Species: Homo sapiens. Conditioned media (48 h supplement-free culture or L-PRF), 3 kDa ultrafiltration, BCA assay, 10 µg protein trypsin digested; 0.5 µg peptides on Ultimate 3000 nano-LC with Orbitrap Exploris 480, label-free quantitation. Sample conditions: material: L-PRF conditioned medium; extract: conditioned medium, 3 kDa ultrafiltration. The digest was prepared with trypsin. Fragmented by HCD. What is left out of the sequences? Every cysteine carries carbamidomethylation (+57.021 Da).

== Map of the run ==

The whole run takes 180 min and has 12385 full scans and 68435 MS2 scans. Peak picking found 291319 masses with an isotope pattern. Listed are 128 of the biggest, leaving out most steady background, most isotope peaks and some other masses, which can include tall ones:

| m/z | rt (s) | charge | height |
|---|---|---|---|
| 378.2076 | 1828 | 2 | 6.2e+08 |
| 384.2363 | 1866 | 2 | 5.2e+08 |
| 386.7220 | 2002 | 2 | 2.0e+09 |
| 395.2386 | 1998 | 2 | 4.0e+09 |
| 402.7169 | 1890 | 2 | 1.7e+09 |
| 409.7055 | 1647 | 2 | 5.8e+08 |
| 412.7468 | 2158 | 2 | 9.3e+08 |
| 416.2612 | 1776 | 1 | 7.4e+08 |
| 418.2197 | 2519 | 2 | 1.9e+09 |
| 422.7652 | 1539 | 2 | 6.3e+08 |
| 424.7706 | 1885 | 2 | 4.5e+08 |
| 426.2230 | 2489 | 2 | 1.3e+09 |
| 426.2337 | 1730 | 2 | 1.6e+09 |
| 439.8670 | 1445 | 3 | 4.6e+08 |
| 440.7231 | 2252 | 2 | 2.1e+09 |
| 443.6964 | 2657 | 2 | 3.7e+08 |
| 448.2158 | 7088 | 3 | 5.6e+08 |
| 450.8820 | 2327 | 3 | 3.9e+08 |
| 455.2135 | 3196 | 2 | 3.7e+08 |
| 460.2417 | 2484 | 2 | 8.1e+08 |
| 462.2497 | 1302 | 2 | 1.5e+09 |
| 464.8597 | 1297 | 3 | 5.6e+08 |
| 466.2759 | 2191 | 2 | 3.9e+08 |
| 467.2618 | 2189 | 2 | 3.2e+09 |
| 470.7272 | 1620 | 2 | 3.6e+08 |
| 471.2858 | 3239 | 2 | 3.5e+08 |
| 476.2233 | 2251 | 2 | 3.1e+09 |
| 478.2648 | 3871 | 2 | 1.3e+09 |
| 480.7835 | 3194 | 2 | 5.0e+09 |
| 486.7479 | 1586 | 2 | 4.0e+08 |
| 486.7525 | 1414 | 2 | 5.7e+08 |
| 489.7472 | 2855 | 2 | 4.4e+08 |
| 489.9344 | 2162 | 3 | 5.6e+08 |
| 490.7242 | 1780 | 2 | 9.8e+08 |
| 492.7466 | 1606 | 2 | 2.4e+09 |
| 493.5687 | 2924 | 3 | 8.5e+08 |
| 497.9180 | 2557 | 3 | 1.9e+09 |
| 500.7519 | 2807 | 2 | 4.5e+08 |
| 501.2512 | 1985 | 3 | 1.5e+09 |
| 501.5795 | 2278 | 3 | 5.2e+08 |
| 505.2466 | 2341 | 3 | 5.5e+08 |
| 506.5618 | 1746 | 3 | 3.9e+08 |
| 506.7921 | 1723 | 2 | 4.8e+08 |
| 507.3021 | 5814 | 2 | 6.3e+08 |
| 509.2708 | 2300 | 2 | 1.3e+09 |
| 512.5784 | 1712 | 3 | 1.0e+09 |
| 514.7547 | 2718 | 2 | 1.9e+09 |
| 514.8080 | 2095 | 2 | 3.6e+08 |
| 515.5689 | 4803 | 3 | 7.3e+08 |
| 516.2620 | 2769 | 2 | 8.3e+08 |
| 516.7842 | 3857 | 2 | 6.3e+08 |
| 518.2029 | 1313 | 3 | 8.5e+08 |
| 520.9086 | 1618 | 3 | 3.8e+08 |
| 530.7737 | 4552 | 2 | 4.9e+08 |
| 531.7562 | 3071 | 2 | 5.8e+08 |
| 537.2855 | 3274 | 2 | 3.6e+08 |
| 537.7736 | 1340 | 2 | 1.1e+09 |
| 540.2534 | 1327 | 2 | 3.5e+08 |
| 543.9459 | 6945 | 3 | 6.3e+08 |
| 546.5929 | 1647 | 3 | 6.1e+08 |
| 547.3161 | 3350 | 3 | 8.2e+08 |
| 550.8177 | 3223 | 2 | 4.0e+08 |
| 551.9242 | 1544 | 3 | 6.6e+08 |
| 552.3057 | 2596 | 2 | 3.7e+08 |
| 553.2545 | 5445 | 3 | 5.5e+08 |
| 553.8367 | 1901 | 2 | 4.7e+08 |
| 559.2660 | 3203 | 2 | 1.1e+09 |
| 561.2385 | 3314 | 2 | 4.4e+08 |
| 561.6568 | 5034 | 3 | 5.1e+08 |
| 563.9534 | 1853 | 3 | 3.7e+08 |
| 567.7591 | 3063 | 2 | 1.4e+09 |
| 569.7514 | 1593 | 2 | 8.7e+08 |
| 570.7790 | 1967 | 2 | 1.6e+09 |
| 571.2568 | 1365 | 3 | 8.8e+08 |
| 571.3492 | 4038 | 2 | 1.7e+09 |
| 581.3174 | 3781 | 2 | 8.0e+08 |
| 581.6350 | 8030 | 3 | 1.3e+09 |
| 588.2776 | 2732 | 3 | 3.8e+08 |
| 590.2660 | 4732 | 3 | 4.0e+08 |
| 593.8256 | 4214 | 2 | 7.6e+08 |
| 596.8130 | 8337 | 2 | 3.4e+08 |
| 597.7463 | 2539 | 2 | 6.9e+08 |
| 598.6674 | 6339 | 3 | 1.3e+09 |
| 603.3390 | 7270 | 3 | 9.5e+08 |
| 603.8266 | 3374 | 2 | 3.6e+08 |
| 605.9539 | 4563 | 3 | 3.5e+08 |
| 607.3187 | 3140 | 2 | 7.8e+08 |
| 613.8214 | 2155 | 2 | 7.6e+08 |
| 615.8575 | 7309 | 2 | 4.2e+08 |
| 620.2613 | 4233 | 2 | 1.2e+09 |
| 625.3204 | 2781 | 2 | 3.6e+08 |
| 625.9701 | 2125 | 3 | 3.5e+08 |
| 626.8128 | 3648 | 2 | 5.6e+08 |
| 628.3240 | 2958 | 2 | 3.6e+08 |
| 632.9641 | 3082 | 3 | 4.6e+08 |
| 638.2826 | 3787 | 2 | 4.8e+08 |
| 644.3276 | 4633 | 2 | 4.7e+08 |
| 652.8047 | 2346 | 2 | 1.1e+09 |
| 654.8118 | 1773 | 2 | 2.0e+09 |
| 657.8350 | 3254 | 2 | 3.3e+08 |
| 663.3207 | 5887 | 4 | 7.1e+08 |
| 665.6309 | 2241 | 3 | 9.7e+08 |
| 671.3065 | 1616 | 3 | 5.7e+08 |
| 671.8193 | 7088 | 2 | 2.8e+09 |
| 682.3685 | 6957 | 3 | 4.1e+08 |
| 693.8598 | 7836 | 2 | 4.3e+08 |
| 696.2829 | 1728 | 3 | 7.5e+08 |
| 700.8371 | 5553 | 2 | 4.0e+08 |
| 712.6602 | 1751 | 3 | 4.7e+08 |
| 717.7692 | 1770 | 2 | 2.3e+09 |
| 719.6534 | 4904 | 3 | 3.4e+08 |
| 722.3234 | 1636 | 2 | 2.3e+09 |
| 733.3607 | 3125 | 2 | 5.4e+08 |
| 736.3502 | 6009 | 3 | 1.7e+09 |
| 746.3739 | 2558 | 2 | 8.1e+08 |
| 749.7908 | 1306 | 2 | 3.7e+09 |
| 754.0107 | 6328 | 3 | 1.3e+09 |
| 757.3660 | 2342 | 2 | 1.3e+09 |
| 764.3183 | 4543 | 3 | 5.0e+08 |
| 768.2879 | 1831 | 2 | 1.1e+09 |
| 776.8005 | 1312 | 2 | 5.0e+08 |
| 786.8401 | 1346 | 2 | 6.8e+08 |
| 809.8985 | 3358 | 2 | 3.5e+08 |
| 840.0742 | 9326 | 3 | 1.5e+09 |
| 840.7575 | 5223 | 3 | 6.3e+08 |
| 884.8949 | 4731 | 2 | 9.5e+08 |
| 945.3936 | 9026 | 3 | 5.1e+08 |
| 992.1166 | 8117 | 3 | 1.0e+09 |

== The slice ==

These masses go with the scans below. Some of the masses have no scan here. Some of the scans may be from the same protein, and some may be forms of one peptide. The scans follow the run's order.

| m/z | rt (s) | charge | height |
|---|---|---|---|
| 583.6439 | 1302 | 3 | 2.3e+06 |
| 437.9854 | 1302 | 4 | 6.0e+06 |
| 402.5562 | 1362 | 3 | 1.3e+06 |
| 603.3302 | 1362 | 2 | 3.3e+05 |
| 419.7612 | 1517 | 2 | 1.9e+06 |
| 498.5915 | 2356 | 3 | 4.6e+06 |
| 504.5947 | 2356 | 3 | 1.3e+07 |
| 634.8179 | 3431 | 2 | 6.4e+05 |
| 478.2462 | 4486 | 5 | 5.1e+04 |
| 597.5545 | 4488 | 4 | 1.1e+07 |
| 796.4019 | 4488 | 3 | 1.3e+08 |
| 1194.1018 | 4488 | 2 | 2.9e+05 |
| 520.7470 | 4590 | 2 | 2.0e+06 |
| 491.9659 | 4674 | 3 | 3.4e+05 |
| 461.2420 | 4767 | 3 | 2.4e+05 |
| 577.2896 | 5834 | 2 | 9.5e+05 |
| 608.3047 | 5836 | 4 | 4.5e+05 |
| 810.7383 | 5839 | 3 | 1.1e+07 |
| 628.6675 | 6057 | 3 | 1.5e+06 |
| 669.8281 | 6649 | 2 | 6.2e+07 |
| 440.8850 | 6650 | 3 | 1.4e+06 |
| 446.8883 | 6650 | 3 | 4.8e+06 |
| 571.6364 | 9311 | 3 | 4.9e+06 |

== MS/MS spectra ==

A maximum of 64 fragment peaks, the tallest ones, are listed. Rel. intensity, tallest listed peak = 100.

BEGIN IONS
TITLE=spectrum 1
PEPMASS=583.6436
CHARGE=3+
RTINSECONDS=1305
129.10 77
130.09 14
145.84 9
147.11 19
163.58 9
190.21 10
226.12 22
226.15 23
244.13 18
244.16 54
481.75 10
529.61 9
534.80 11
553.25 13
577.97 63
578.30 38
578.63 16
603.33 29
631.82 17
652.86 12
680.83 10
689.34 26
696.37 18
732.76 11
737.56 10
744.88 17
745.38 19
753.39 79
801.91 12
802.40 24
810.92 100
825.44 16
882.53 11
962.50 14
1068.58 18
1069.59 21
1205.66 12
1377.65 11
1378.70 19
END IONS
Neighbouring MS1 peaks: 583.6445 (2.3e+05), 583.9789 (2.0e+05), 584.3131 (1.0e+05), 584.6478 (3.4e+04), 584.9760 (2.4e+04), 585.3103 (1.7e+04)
ID: KDNSVHWERPQKPK
Reliability: 99%
Interpreted peaks: 810.92 (y13^2), 753.39 (b12^2), 129.10 (y1-H2O), 577.97 (precursor-NH3^3), 244.16 (y2), 603.33 (y9^2), 689.34 (b11^2), 802.40 (y13-NH3^2), 226.15 (y2-H2O), 226.12 (b2-H2O), 1069.59 (y8 isotope), 745.38 (b12-NH3^2 isotope), 147.11 (y1), 1068.58 (y8), 696.37 (y11^2), 244.13 (b2), 744.88 (b12-NH3^2), 130.09 (y1-NH3), 1205.66 (y9), 801.91 (b13^2), 652.86 (y10^2), 882.53 (y7), 1377.65 (b11), 534.80 (y8^2), 680.83 (b11-NH3^2)

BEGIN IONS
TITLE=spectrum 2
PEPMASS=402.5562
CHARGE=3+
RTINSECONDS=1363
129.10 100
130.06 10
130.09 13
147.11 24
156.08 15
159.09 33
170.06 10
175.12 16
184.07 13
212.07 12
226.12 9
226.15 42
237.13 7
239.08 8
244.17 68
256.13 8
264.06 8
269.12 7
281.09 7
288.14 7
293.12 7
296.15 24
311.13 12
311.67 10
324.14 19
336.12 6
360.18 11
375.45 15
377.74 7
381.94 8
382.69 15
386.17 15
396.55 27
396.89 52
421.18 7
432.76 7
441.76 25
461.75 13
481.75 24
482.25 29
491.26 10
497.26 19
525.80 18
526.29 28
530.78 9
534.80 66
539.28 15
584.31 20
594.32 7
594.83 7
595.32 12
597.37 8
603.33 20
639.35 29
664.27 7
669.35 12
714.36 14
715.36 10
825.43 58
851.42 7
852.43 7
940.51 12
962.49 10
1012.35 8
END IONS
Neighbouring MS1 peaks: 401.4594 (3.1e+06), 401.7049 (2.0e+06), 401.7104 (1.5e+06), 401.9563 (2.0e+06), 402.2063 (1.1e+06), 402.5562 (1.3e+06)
Compared with scan 1, this peptide measures about 543.26 Da lighter. Recurring here: scan 1's y1, y2 and y8^2. Shifted by that mass, divided by the ion's charge: that scan's b12^2 to 481.75 (b7^2 here).
ID: HWERPQKPK
Reliability: 99%
Interpreted peaks: 129.10 (y1-H2O), 244.17 (y2), 534.80 (y8^2), 396.89 (precursor-NH3^3), 226.15 (y2-H2O), 159.09 (immonium W), 482.25 (b7^2 isotope), 526.29 (y8-NH3^2), 396.55 (precursor-H2O^3), 441.76 (y7^2), 147.11 (y1), 296.15 (a2), 481.75 (b7^2), 603.33 (precursor^2), 324.14 (b2), 525.80 (y8-H2O^2), 130.09 (y1-NH3), 962.49 (b7), 597.37 (y5), 432.76 (y7-H2O^2)

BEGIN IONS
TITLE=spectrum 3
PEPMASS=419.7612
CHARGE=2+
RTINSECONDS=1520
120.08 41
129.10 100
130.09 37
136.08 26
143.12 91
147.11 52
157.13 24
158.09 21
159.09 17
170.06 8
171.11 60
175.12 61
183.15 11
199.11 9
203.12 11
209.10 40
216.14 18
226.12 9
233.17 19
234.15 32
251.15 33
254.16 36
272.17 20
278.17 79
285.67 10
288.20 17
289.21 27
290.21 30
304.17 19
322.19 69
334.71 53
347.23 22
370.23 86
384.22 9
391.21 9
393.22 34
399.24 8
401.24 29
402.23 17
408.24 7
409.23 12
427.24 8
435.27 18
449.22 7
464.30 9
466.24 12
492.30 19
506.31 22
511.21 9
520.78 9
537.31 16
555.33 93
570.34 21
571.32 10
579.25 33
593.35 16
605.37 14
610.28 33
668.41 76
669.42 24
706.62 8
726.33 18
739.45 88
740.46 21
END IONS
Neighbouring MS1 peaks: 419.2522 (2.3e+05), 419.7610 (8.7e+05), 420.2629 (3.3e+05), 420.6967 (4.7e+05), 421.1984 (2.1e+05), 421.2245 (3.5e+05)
ID: VALHALSK
Reliability: 99%
Interpreted peaks: 129.10 (y1-H2O), 555.33 (y5), 143.12 (a2), 739.45 (y7), 370.23 (y7^2), 278.17 (y5^2), 668.41 (y6), 322.19 (internal ALH), 171.11 (b2), 334.71 (y6^2), 147.11 (y1), 209.10 (internal HA), 130.09 (y1-NH3), 251.15 (internal LH), 234.15 (y2), 401.24 (y4-NH3), 347.23 (y3), 492.30 (b5), 435.27 (internal LHAL), 216.14 (y2-H2O), 537.31 (y5-H2O), 605.37 (b6)

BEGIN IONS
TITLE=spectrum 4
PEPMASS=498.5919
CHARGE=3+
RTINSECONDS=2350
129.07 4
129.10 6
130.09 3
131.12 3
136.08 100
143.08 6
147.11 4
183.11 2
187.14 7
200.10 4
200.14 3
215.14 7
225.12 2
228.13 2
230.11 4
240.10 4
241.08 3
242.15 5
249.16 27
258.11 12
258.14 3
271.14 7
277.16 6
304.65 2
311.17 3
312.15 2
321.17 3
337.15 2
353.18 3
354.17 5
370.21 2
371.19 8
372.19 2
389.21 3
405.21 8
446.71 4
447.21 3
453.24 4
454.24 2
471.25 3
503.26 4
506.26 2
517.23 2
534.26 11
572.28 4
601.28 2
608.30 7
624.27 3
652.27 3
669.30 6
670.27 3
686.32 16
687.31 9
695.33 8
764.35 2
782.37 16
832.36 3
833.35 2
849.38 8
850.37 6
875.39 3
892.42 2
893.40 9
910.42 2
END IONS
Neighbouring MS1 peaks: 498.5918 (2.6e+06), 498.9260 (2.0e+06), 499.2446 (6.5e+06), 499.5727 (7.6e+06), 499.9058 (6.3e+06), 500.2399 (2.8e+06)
ID: AAQVTIQSSGT[Dehydrated]FSSK
Reliability: 75%
Interpreted peaks: 782.37 (y8), 534.26 (y5-NH3), 893.40 (y9-NH3), 695.33 (y7), 608.30 (y6), 271.14 (b3), 129.10 (y1-H2O), 143.08 (b2), 147.11 (y1), 446.71 (y9-H2O^2), 453.24 (b5-H2O), 503.26 (y10-H2O^2), 471.25 (b5), 447.21 (y9-NH3^2), 353.18 (b4-NH3), 321.17 (y3), 130.09 (y1-NH3), 764.35 (y8-H2O), 910.42 (y9), 892.42 (y9-H2O), 304.65 (y6^2), 370.21 (b4)

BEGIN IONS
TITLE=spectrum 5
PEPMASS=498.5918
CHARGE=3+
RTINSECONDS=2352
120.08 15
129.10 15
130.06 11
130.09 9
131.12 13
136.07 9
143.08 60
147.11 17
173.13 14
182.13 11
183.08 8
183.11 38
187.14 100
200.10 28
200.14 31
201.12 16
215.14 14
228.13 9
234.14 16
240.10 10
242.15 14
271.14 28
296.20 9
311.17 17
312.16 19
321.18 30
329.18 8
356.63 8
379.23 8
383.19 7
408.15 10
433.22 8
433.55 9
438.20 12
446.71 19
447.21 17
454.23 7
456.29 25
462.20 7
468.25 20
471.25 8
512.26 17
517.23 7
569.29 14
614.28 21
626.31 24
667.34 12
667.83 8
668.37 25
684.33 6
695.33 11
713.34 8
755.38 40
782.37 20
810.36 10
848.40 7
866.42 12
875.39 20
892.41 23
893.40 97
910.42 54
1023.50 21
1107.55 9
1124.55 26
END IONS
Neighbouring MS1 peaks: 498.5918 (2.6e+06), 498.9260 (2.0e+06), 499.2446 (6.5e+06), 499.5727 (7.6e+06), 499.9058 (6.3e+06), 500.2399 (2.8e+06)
ID: AAQVTIQS[Dehydrated]SGTFSSK
Reliability: 75%
Lower-ranked matches: AAQVTIQSS[Dehydrated]GTFSSK (15%)
Interpreted peaks for the leading candidate: 187.14 (internal TI-CO), 893.40 (y9-NH3), 143.08 (b2), 910.42 (y9), 183.11 (internal VT-H2O), 200.14 (internal QV-CO), 321.18 (y3), 271.14 (b3), 200.10 (internal AQ), 1124.55 (y11), 626.31 (y6), 892.41 (y9-H2O), 1023.50 (y10), 782.37 (y8), 468.25 (y4), 446.71 (y9-H2O^2), 147.11 (y1), 311.17 (internal IQS[Dehydrated]), 512.26 (y10^2), 447.21 (y9-NH3^2), 201.12 (internal VT), 234.14 (y2), 120.08 (immonium F), 129.10 (y1-H2O), 215.14 (internal TI), 242.15 (internal IQ), 569.29 (y5), 173.13 (internal VT-CO), 667.34 (y13-H2O^2), 695.33 (y7-H2O), 130.09 (y1-NH3), 228.13 (internal QV), 329.18 (internal QVT), 713.34 (y7), 667.83 (y13-NH3^2), 471.25 (b5), 454.23 (b5-NH3)

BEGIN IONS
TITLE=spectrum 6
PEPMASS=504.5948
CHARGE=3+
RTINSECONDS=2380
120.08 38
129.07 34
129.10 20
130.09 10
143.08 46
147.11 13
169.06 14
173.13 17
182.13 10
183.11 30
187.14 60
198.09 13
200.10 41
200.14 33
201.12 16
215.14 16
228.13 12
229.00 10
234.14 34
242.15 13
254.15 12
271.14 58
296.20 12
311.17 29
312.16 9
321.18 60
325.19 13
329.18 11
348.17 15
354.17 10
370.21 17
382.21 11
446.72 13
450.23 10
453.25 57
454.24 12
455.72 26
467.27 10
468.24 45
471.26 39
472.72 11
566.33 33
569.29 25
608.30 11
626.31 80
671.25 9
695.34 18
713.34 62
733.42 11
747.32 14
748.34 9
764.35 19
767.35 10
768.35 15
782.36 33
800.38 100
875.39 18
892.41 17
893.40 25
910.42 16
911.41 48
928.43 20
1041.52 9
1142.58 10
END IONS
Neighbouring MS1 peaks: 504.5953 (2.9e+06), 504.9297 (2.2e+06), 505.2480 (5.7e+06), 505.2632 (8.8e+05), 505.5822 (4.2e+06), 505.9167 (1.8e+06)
ID: AAQVTIQSSGTFSSK
Reliability: 99%
Interpreted peaks: 800.38 (y8), 626.31 (y6), 713.34 (y7), 321.18 (y3), 187.14 (internal TI-CO), 271.14 (b3), 453.25 (b5-H2O), 911.41 (y9-NH3), 143.08 (b2), 468.24 (y4), 200.10 (internal AQ), 471.26 (b5), 120.08 (immonium F), 234.14 (y2), 200.14 (internal QV-CO), 566.33 (b6-H2O), 782.36 (y8-H2O), 183.11 (internal VT-H2O), 311.17 (internal QVT-H2O), 455.72 (y9-H2O^2), 569.29 (y5), 928.43 (y9), 129.10 (y1-H2O), 695.34 (y7-H2O), 370.21 (b4), 173.13 (internal VT-CO), 215.14 (internal TI), 201.12 (internal VT), 910.42 (y9-H2O), 348.17 (y7-H2O^2), 147.11 (y1), 242.15 (internal IQ), 228.13 (internal QV), 608.30 (y6-H2O), 329.18 (internal QVT), 130.09 (y1-NH3), 1142.58 (y11), 450.23 (y4-H2O), 1041.52 (y10)

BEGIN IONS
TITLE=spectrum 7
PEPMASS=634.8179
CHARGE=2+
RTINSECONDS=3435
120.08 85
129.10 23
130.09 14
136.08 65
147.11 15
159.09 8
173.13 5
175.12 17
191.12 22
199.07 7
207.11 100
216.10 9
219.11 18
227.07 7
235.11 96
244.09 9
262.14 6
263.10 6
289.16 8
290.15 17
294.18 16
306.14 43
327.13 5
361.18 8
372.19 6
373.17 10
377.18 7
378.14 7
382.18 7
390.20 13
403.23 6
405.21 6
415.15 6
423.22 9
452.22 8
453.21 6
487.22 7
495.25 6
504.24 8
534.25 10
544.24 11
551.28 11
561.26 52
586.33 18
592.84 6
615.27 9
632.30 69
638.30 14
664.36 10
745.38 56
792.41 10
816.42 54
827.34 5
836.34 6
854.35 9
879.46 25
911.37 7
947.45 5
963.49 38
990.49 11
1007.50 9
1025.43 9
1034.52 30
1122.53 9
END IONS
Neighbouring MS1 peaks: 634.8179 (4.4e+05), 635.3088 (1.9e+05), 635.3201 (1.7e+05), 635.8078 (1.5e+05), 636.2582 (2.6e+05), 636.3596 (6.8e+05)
ID: AYAFALAGNQDK
Reliability: 99%
Interpreted peaks: 207.11 (a2), 235.11 (b2), 120.08 (immonium F), 632.30 (y6), 136.08 (immonium Y), 745.38 (y7), 816.42 (y8), 561.26 (y5), 306.14 (b3), 963.49 (y9), 1034.52 (y10), 129.10 (y1-H2O), 191.12 (internal AF-CO), 219.11 (internal AF), 290.15 (internal AFA), 147.11 (y1), 130.09 (y1-NH3), 390.20 (y3), 544.24 (y5-NH3), 373.17 (y3-NH3), 216.10 (internal QD-CO), 615.27 (y6-NH3), 1122.53 (b11), 244.09 (internal QD), 1007.50 (b10), 504.24 (y4), 487.22 (y4-NH3), 382.18 (internal YAF), 262.14 (y2), 372.19 (y3-H2O), 415.15 (internal GNQD), 453.21 (b4)

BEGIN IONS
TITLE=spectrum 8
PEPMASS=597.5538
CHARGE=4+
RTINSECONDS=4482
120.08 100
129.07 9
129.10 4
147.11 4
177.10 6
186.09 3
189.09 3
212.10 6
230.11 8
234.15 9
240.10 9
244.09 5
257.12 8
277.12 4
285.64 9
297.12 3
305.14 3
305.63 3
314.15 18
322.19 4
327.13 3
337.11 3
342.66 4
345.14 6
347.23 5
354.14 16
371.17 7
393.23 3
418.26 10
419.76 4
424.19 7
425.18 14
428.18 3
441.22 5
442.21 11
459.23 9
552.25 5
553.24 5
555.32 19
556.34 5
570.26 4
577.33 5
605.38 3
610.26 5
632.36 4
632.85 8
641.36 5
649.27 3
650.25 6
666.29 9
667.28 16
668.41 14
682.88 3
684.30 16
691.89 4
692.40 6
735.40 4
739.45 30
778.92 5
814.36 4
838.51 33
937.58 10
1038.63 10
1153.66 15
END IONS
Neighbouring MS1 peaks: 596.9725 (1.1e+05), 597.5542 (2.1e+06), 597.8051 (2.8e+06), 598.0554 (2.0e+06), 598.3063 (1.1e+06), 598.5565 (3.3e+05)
Compared with scan 3, the neutral mass is about 1548.68 Da heavier. Recurring here: scan 3's y1, y2, y3, y5, y6 and y7.
ID: QQNAQGGFSSTQDTVVALHALSK
Reliability: 99%
Interpreted peaks: 120.08 (immonium F), 838.51 (y8), 739.45 (y7), 555.32 (y5), 314.15 (internal QNA), 354.14 (b3-NH3), 684.30 (b7), 667.28 (b7-NH3), 1153.66 (y11), 425.18 (b4-NH3), 668.41 (y6), 442.21 (b4), 418.26 (y4), 937.58 (y9), 1038.63 (y10), 666.29 (b7-H2O), 240.10 (b2-NH3), 234.15 (y2), 632.85 (y12-NH3^2), 230.11 (internal TQ), 257.12 (b2), 371.17 (b3), 424.19 (b4-H2O), 345.14 (internal TQD), 212.10 (internal TQ-H2O), 552.25 (b5-H2O), 244.09 (internal QD), 347.23 (y3), 610.26 (b6-NH3), 778.92 (y15^2), 641.36 (y12^2), 553.24 (b5-NH3), 577.33 (y11^2), 632.36 (y12-H2O^2), 570.26 (b5), 147.11 (y1), 419.76 (y8^2), 322.19 (internal ALH), 691.89 (y13^2), 735.40 (y14^2), 129.10 (y1-H2O), 186.09 (internal NA), 327.13 (internal TQD-H2O), 393.23 (internal ALHA), 189.09 (internal ST), 682.88 (y13-H2O^2)

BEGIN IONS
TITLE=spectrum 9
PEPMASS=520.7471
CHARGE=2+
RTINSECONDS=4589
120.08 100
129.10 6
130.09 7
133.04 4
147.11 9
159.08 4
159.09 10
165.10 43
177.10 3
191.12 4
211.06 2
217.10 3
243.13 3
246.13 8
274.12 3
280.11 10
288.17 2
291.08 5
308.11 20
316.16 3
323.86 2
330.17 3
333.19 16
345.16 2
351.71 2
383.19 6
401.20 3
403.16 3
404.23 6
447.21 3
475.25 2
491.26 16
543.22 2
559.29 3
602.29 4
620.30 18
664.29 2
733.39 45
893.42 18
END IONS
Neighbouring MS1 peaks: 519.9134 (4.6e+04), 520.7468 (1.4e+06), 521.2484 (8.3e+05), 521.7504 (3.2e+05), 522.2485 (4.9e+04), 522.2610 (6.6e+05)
ID: FCLESAWK
Reliability: 99%
Interpreted peaks: 120.08 (immonium F), 733.39 (y6), 308.11 (b2), 620.30 (y5), 893.42 (y7), 333.19 (y2), 491.26 (y4), 159.09 (immonium W), 280.11 (a2), 147.11 (y1), 246.13 (internal CL-CO), 130.09 (y1-NH3), 129.10 (y1-H2O), 404.23 (y3), 133.04 (immonium C(cam)), 159.08 (internal SA), 602.29 (y5-H2O), 403.16 (internal CLE), 243.13 (internal LE), 447.21 (y7^2), 401.20 (internal LESA), 274.12 (internal CL), 330.17 (internal LES), 316.16 (y2-NH3), 345.16 (internal SAW)

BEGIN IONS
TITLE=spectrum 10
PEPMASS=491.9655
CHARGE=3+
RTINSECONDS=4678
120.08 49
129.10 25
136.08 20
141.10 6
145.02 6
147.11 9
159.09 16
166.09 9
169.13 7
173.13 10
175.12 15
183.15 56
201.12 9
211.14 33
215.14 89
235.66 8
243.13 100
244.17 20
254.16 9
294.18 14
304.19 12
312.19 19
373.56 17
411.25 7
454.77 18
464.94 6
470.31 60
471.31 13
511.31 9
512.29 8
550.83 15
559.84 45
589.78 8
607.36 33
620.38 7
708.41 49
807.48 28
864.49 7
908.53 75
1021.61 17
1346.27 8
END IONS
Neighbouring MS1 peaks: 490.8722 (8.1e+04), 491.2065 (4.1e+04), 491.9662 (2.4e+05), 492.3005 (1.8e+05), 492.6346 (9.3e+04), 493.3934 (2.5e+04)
ID: LEIPLTVTHPVVR
Reliability: 99%
Interpreted peaks: 243.13 (b2), 215.14 (a2), 908.53 (y8), 470.31 (y4), 183.15 (internal IP-CO), 708.41 (y6), 559.84 (y10^2), 211.14 (internal IP), 607.36 (y5), 807.48 (y7), 312.19 (internal PLT), 454.77 (y8^2), 373.56 (y10^3), 1021.61 (y9), 175.12 (y1), 550.83 (y10-H2O^2), 294.18 (internal PLT-H2O), 304.19 (y5^2), 173.13 (internal TV-CO), 511.31 (y9^2), 201.12 (internal TV), 235.66 (y4^2), 411.25 (y11^3)

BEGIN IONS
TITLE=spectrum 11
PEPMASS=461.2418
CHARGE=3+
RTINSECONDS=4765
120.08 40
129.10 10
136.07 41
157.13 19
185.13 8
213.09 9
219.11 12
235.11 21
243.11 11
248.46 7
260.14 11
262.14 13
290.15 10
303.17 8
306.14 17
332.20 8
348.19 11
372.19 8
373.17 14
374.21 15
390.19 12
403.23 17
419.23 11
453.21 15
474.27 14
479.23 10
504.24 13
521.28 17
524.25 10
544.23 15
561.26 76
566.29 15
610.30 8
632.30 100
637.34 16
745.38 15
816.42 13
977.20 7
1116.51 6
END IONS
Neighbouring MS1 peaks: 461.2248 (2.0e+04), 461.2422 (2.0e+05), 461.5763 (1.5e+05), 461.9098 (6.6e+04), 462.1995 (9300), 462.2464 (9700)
Compared with scan 7, this peptide measures about 113.08 Da heavier. Shared peaks include scan 7's y2, y3, y4, y5, y6, y7 and y8. Moved by the same mass: scan 7's b2 to 348.19 (b3 here), b3 to 419.23 (b4 here), b4 to 566.29 (b5 here).
ID: LAYAFALAGNQDK
Reliability: 99%
Interpreted peaks: 632.30 (y6), 561.26 (y5), 136.07 (immonium Y), 120.08 (immonium F), 235.11 (internal AY), 157.13 (a2), 403.23 (internal AFAL), 306.14 (internal AYA), 637.34 (b6), 745.38 (y7), 544.23 (y5-NH3), 453.21 (internal AYAF), 566.29 (b5), 373.17 (y3-NH3), 816.42 (y8), 504.24 (y4), 262.14 (y2), 219.11 (internal AF), 390.19 (y3), 348.19 (b3), 419.23 (b4), 243.11 (internal NQ), 129.10 (y1-H2O), 290.15 (internal AFA), 185.13 (b2), 332.20 (internal FAL), 372.19 (y3-H2O)

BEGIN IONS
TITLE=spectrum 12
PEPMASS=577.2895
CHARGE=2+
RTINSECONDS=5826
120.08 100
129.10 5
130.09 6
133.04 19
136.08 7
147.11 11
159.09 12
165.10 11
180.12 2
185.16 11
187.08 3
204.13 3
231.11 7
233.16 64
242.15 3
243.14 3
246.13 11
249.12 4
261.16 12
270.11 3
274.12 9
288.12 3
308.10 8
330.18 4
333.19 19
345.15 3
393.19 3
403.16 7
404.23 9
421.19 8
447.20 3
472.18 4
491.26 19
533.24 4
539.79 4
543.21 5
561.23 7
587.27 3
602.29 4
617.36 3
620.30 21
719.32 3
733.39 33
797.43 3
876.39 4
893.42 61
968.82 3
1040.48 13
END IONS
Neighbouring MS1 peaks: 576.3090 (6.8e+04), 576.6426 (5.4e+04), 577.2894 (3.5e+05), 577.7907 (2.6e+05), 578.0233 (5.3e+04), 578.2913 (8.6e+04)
Against scan 9, this peptide measures about 113.08 Da heavier. Shared peaks include scan 9's y1, y2, y3, y4, y5, y6 and y7. Shifted by that mass: scan 9's b2 to 421.19 (b3 here).
ID: LFCLESAWK
Reliability: 99%
Interpreted peaks: 120.08 (immonium F), 233.16 (a2), 893.42 (y7), 733.39 (y6), 620.30 (y5), 491.26 (y4), 333.19 (y2), 133.04 (immonium C(cam)), 1040.48 (y8), 261.16 (b2), 159.09 (immonium W), 147.11 (y1), 246.13 (internal CL-CO), 404.23 (y3), 274.12 (internal CL), 421.19 (b3), 308.10 (internal FC), 403.16 (internal CLE), 130.09 (y1-NH3), 129.10 (y1-H2O), 876.39 (y7-NH3), 602.29 (y5-H2O), 243.14 (internal LE), 345.15 (internal SAW), 393.19 (a3), 288.12 (internal ESA), 270.11 (internal ESA-H2O)

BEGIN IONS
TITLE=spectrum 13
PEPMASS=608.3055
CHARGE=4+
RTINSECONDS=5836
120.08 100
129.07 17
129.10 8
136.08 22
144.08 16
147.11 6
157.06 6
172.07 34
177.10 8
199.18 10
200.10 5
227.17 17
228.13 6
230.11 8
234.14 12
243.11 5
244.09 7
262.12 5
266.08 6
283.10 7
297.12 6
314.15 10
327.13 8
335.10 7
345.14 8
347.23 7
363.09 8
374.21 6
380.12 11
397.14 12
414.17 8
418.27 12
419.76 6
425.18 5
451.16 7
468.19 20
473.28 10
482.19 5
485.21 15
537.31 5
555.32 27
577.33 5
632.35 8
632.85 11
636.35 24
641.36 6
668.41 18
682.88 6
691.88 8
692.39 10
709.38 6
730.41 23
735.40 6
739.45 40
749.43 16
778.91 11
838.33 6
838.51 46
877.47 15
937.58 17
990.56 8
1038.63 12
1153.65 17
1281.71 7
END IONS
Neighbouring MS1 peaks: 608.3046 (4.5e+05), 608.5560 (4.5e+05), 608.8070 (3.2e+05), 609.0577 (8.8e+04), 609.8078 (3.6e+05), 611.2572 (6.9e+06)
Relative to scan 8, the neutral mass is about 43.01 Da heavier. Recurring here: scan 8's y9, y10, y11, y11^2, y12^2, y13^2, y14^2 and y15^2. Shifted by that mass: scan 8's b3 to 414.17, b4 to 485.21.
ID: [Carbamyl]-QQNAQGGFSSTQDTVVALHALSK
Reliability: 85%
Interpreted peaks: 120.08 (immonium F), 838.51 (y8), 739.45 (y7), 172.07 (b1), 555.32 (y5), 468.19 (b4-NH3), 668.41 (y6), 937.58 (y9), 1153.65 (y11), 144.08 (a1), 485.21 (b4), 234.14 (y2), 397.14 (b3-NH3), 1038.63 (y10), 418.27 (y4), 632.85 (y12-NH3^2), 778.91 (y15^2), 692.39 (y13^2 isotope), 314.15 (internal QNA), 230.11 (internal TQ), 327.13 (internal TQD-H2O), 414.17 (b3), 632.35 (y12-H2O^2), 345.14 (internal TQD), 129.10 (y1-H2O), 691.88 (y13^2), 347.23 (y3), 283.10 (b2-NH3), 244.09 (internal QD), 1281.71 (y12), 682.88 (y13-H2O^2), 419.76 (y8^2), 641.36 (y12^2), 735.40 (y14^2), 147.11 (y1), 200.10 (internal AQ), 537.31 (y5-H2O), 262.12 (internal GGF), 577.33 (y11^2), 243.11 (internal QN)

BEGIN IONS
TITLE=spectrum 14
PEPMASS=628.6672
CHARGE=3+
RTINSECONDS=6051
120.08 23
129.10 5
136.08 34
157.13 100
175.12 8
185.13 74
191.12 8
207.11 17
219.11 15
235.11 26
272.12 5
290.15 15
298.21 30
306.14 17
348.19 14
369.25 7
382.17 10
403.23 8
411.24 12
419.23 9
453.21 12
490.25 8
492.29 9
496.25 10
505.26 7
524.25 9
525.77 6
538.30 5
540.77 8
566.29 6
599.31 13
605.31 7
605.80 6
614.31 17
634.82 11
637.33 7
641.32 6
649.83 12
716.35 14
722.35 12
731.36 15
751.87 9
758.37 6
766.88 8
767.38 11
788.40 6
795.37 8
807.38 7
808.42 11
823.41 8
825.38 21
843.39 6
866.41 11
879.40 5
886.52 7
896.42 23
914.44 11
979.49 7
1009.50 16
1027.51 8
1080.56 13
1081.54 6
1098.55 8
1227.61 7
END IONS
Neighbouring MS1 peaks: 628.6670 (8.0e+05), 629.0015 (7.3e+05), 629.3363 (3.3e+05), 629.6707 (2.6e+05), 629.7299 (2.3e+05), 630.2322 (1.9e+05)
ID: unknown

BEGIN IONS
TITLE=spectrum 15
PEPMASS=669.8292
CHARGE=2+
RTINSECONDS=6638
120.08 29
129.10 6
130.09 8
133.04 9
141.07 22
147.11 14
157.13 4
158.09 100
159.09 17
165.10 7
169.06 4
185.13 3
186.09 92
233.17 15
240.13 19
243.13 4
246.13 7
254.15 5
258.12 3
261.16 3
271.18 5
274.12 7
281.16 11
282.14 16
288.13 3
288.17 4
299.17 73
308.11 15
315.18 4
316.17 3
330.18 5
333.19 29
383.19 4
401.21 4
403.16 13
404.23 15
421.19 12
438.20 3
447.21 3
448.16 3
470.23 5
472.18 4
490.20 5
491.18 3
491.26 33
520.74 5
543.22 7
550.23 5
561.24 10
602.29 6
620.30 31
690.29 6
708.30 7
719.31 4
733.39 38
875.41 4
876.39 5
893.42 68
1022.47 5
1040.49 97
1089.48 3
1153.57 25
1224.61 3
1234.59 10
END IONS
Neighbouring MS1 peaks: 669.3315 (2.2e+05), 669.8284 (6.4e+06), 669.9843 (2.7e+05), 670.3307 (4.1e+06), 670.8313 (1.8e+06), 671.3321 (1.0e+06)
Against scan 12, the neutral mass is about 185.08 Da heavier. The peaks in common include that scan's y1, y2, y3, y4, y5, y6, y7 and y8.
ID: NALFCLESAWK
Reliability: 99%
Interpreted peaks: 158.09 (a2), 1040.49 (y8), 186.09 (b2), 299.17 (b3), 893.42 (y7), 733.39 (y6), 491.26 (y4), 620.30 (y5), 333.19 (y2), 120.08 (immonium F), 1153.57 (y9), 159.09 (immonium W), 282.14 (b3-NH3), 308.11 (internal FC), 404.23 (y3), 233.17 (internal LF-CO), 147.11 (y1), 403.16 (internal CLE), 421.19 (internal LFC), 281.16 (b3-H2O), 133.04 (immonium C(cam)), 130.09 (y1-NH3), 274.12 (internal CL), 246.13 (internal CL-CO), 602.29 (y5-H2O), 129.10 (y1-H2O), 271.18 (a3), 550.23 (internal FCLE), 876.39 (y7-NH3), 1022.47 (y8-H2O), 490.20 (internal CLES), 520.74 (y8^2), 157.13 (internal AL-CO), 169.06 (b2-NH3), 875.41 (y7-H2O), 243.13 (internal LE), 315.18 (y2-H2O), 261.16 (internal LF), 438.20 (y7-H2O^2), 185.13 (internal AL), 316.17 (y2-NH3), 1224.61 (y10), 258.12 (internal AW)

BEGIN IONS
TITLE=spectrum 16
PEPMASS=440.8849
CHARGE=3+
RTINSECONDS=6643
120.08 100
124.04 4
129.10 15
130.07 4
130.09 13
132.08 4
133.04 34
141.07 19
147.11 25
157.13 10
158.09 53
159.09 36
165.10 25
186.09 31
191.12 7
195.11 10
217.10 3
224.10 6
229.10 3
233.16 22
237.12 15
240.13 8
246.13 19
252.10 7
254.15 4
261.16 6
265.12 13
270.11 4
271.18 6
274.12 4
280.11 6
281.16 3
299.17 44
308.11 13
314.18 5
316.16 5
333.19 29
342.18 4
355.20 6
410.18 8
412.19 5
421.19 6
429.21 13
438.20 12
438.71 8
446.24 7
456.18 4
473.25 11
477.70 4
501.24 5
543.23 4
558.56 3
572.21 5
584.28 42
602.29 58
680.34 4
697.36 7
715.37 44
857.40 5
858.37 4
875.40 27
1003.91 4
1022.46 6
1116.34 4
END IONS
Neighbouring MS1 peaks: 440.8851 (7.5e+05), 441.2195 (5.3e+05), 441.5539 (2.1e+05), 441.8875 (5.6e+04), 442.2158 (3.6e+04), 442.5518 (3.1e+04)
Against scan 15, this peptide measures about 18.01 Da lighter. Recurring here: scan 15's b2, b3, y1 and y2. Shifted by that mass: that scan's y4 to 473.25, y5 to 602.29, y6 to 715.37, y7 to 875.40, y8 to 1022.46.
ID: NALFCLES[Dehydrated]AWK
Reliability: 75%
Lower-ranked matches: NALFCLE[Dehydrated]SAWK (10%)
Interpreted peaks for the leading candidate: 120.08 (immonium F), 602.29 (y5), 158.09 (a2), 299.17 (b3), 715.37 (y6), 584.28 (y5-H2O), 159.09 (immonium W), 133.04 (immonium C(cam)), 186.09 (b2), 333.19 (y2), 875.40 (y7), 147.11 (y1), 233.16 (internal LF-CO), 141.07 (internal S[Dehydrated]A), 246.13 (internal CL-CO), 129.10 (y1-H2O), 308.11 (internal FC), 130.09 (y1-NH3), 429.21 (b4-NH3), 473.25 (y4), 446.24 (b4), 252.10 (internal ES[Dehydrated]A-H2O), 697.36 (y6-H2O), 1022.46 (y8), 421.19 (internal LFC), 271.18 (a3), 261.16 (internal LF), 280.11 (internal FC-CO), 316.16 (y2-NH3), 857.40 (y7-H2O), 270.11 (internal ES[Dehydrated]A), 858.37 (y7-NH3), 274.12 (internal CL), 281.16 (b3-H2O)

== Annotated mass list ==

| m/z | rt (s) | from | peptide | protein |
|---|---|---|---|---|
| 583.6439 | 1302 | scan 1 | KDNSVHWERPQKPK | A2M |
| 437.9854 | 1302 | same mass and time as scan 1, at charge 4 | KDNSVHWERPQKPK | A2M |
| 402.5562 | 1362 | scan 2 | HWERPQKPK | A2M |
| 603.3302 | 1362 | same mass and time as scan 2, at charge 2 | HWERPQKPK | A2M |
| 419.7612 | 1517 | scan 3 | VALHALSK | A2M |
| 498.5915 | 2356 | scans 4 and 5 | AAQVTIQS[Dehydrated]SGTFSSK (site uncertain) | A2M |
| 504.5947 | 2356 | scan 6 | AAQVTIQSSGTFSSK | A2M |
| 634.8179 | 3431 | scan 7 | AYAFALAGNQDK | A2M |
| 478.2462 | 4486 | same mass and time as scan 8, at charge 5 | QQNAQGGFSSTQDTVVALHALSK | A2M |
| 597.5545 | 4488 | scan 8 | QQNAQGGFSSTQDTVVALHALSK | A2M |
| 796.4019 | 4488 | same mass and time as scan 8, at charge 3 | QQNAQGGFSSTQDTVVALHALSK | A2M |
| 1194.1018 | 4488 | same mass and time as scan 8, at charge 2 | QQNAQGGFSSTQDTVVALHALSK | A2M |
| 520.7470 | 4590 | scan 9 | FCLESAWK | A2M |
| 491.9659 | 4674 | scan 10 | LEIPLTVTHPVVR | A2M |
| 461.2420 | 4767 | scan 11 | LAYAFALAGNQDK | A2M |
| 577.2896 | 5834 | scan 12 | LFCLESAWK | A2M |
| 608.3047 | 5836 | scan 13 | [Carbamyl]-QQNAQGGFSSTQDTVVALHALSK | A2M |
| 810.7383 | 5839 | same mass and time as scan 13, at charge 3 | [Carbamyl]-QQNAQGGFSSTQDTVVALHALSK | A2M |
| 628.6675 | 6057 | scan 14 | unknown | - |
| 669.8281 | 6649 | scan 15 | NALFCLESAWK | A2M |
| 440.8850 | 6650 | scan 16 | NALFCLES[Dehydrated]AWK (site uncertain) | A2M |
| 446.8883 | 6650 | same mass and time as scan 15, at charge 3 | NALFCLESAWK | A2M |
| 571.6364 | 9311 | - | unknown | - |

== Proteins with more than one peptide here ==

- Scans 1, 2, 3, 5, 6, 7, 8, 9, 10, 11, 12, 13, 15 and 16: 11 peptides of Alpha-2-macroglobulin (A2M, P01023). These scans cover residues 1110-1133, 1150-1162, 1177-1190, 1241-1263 and 1275-1289 of its 1474 residues. Scan 4 may belong here too.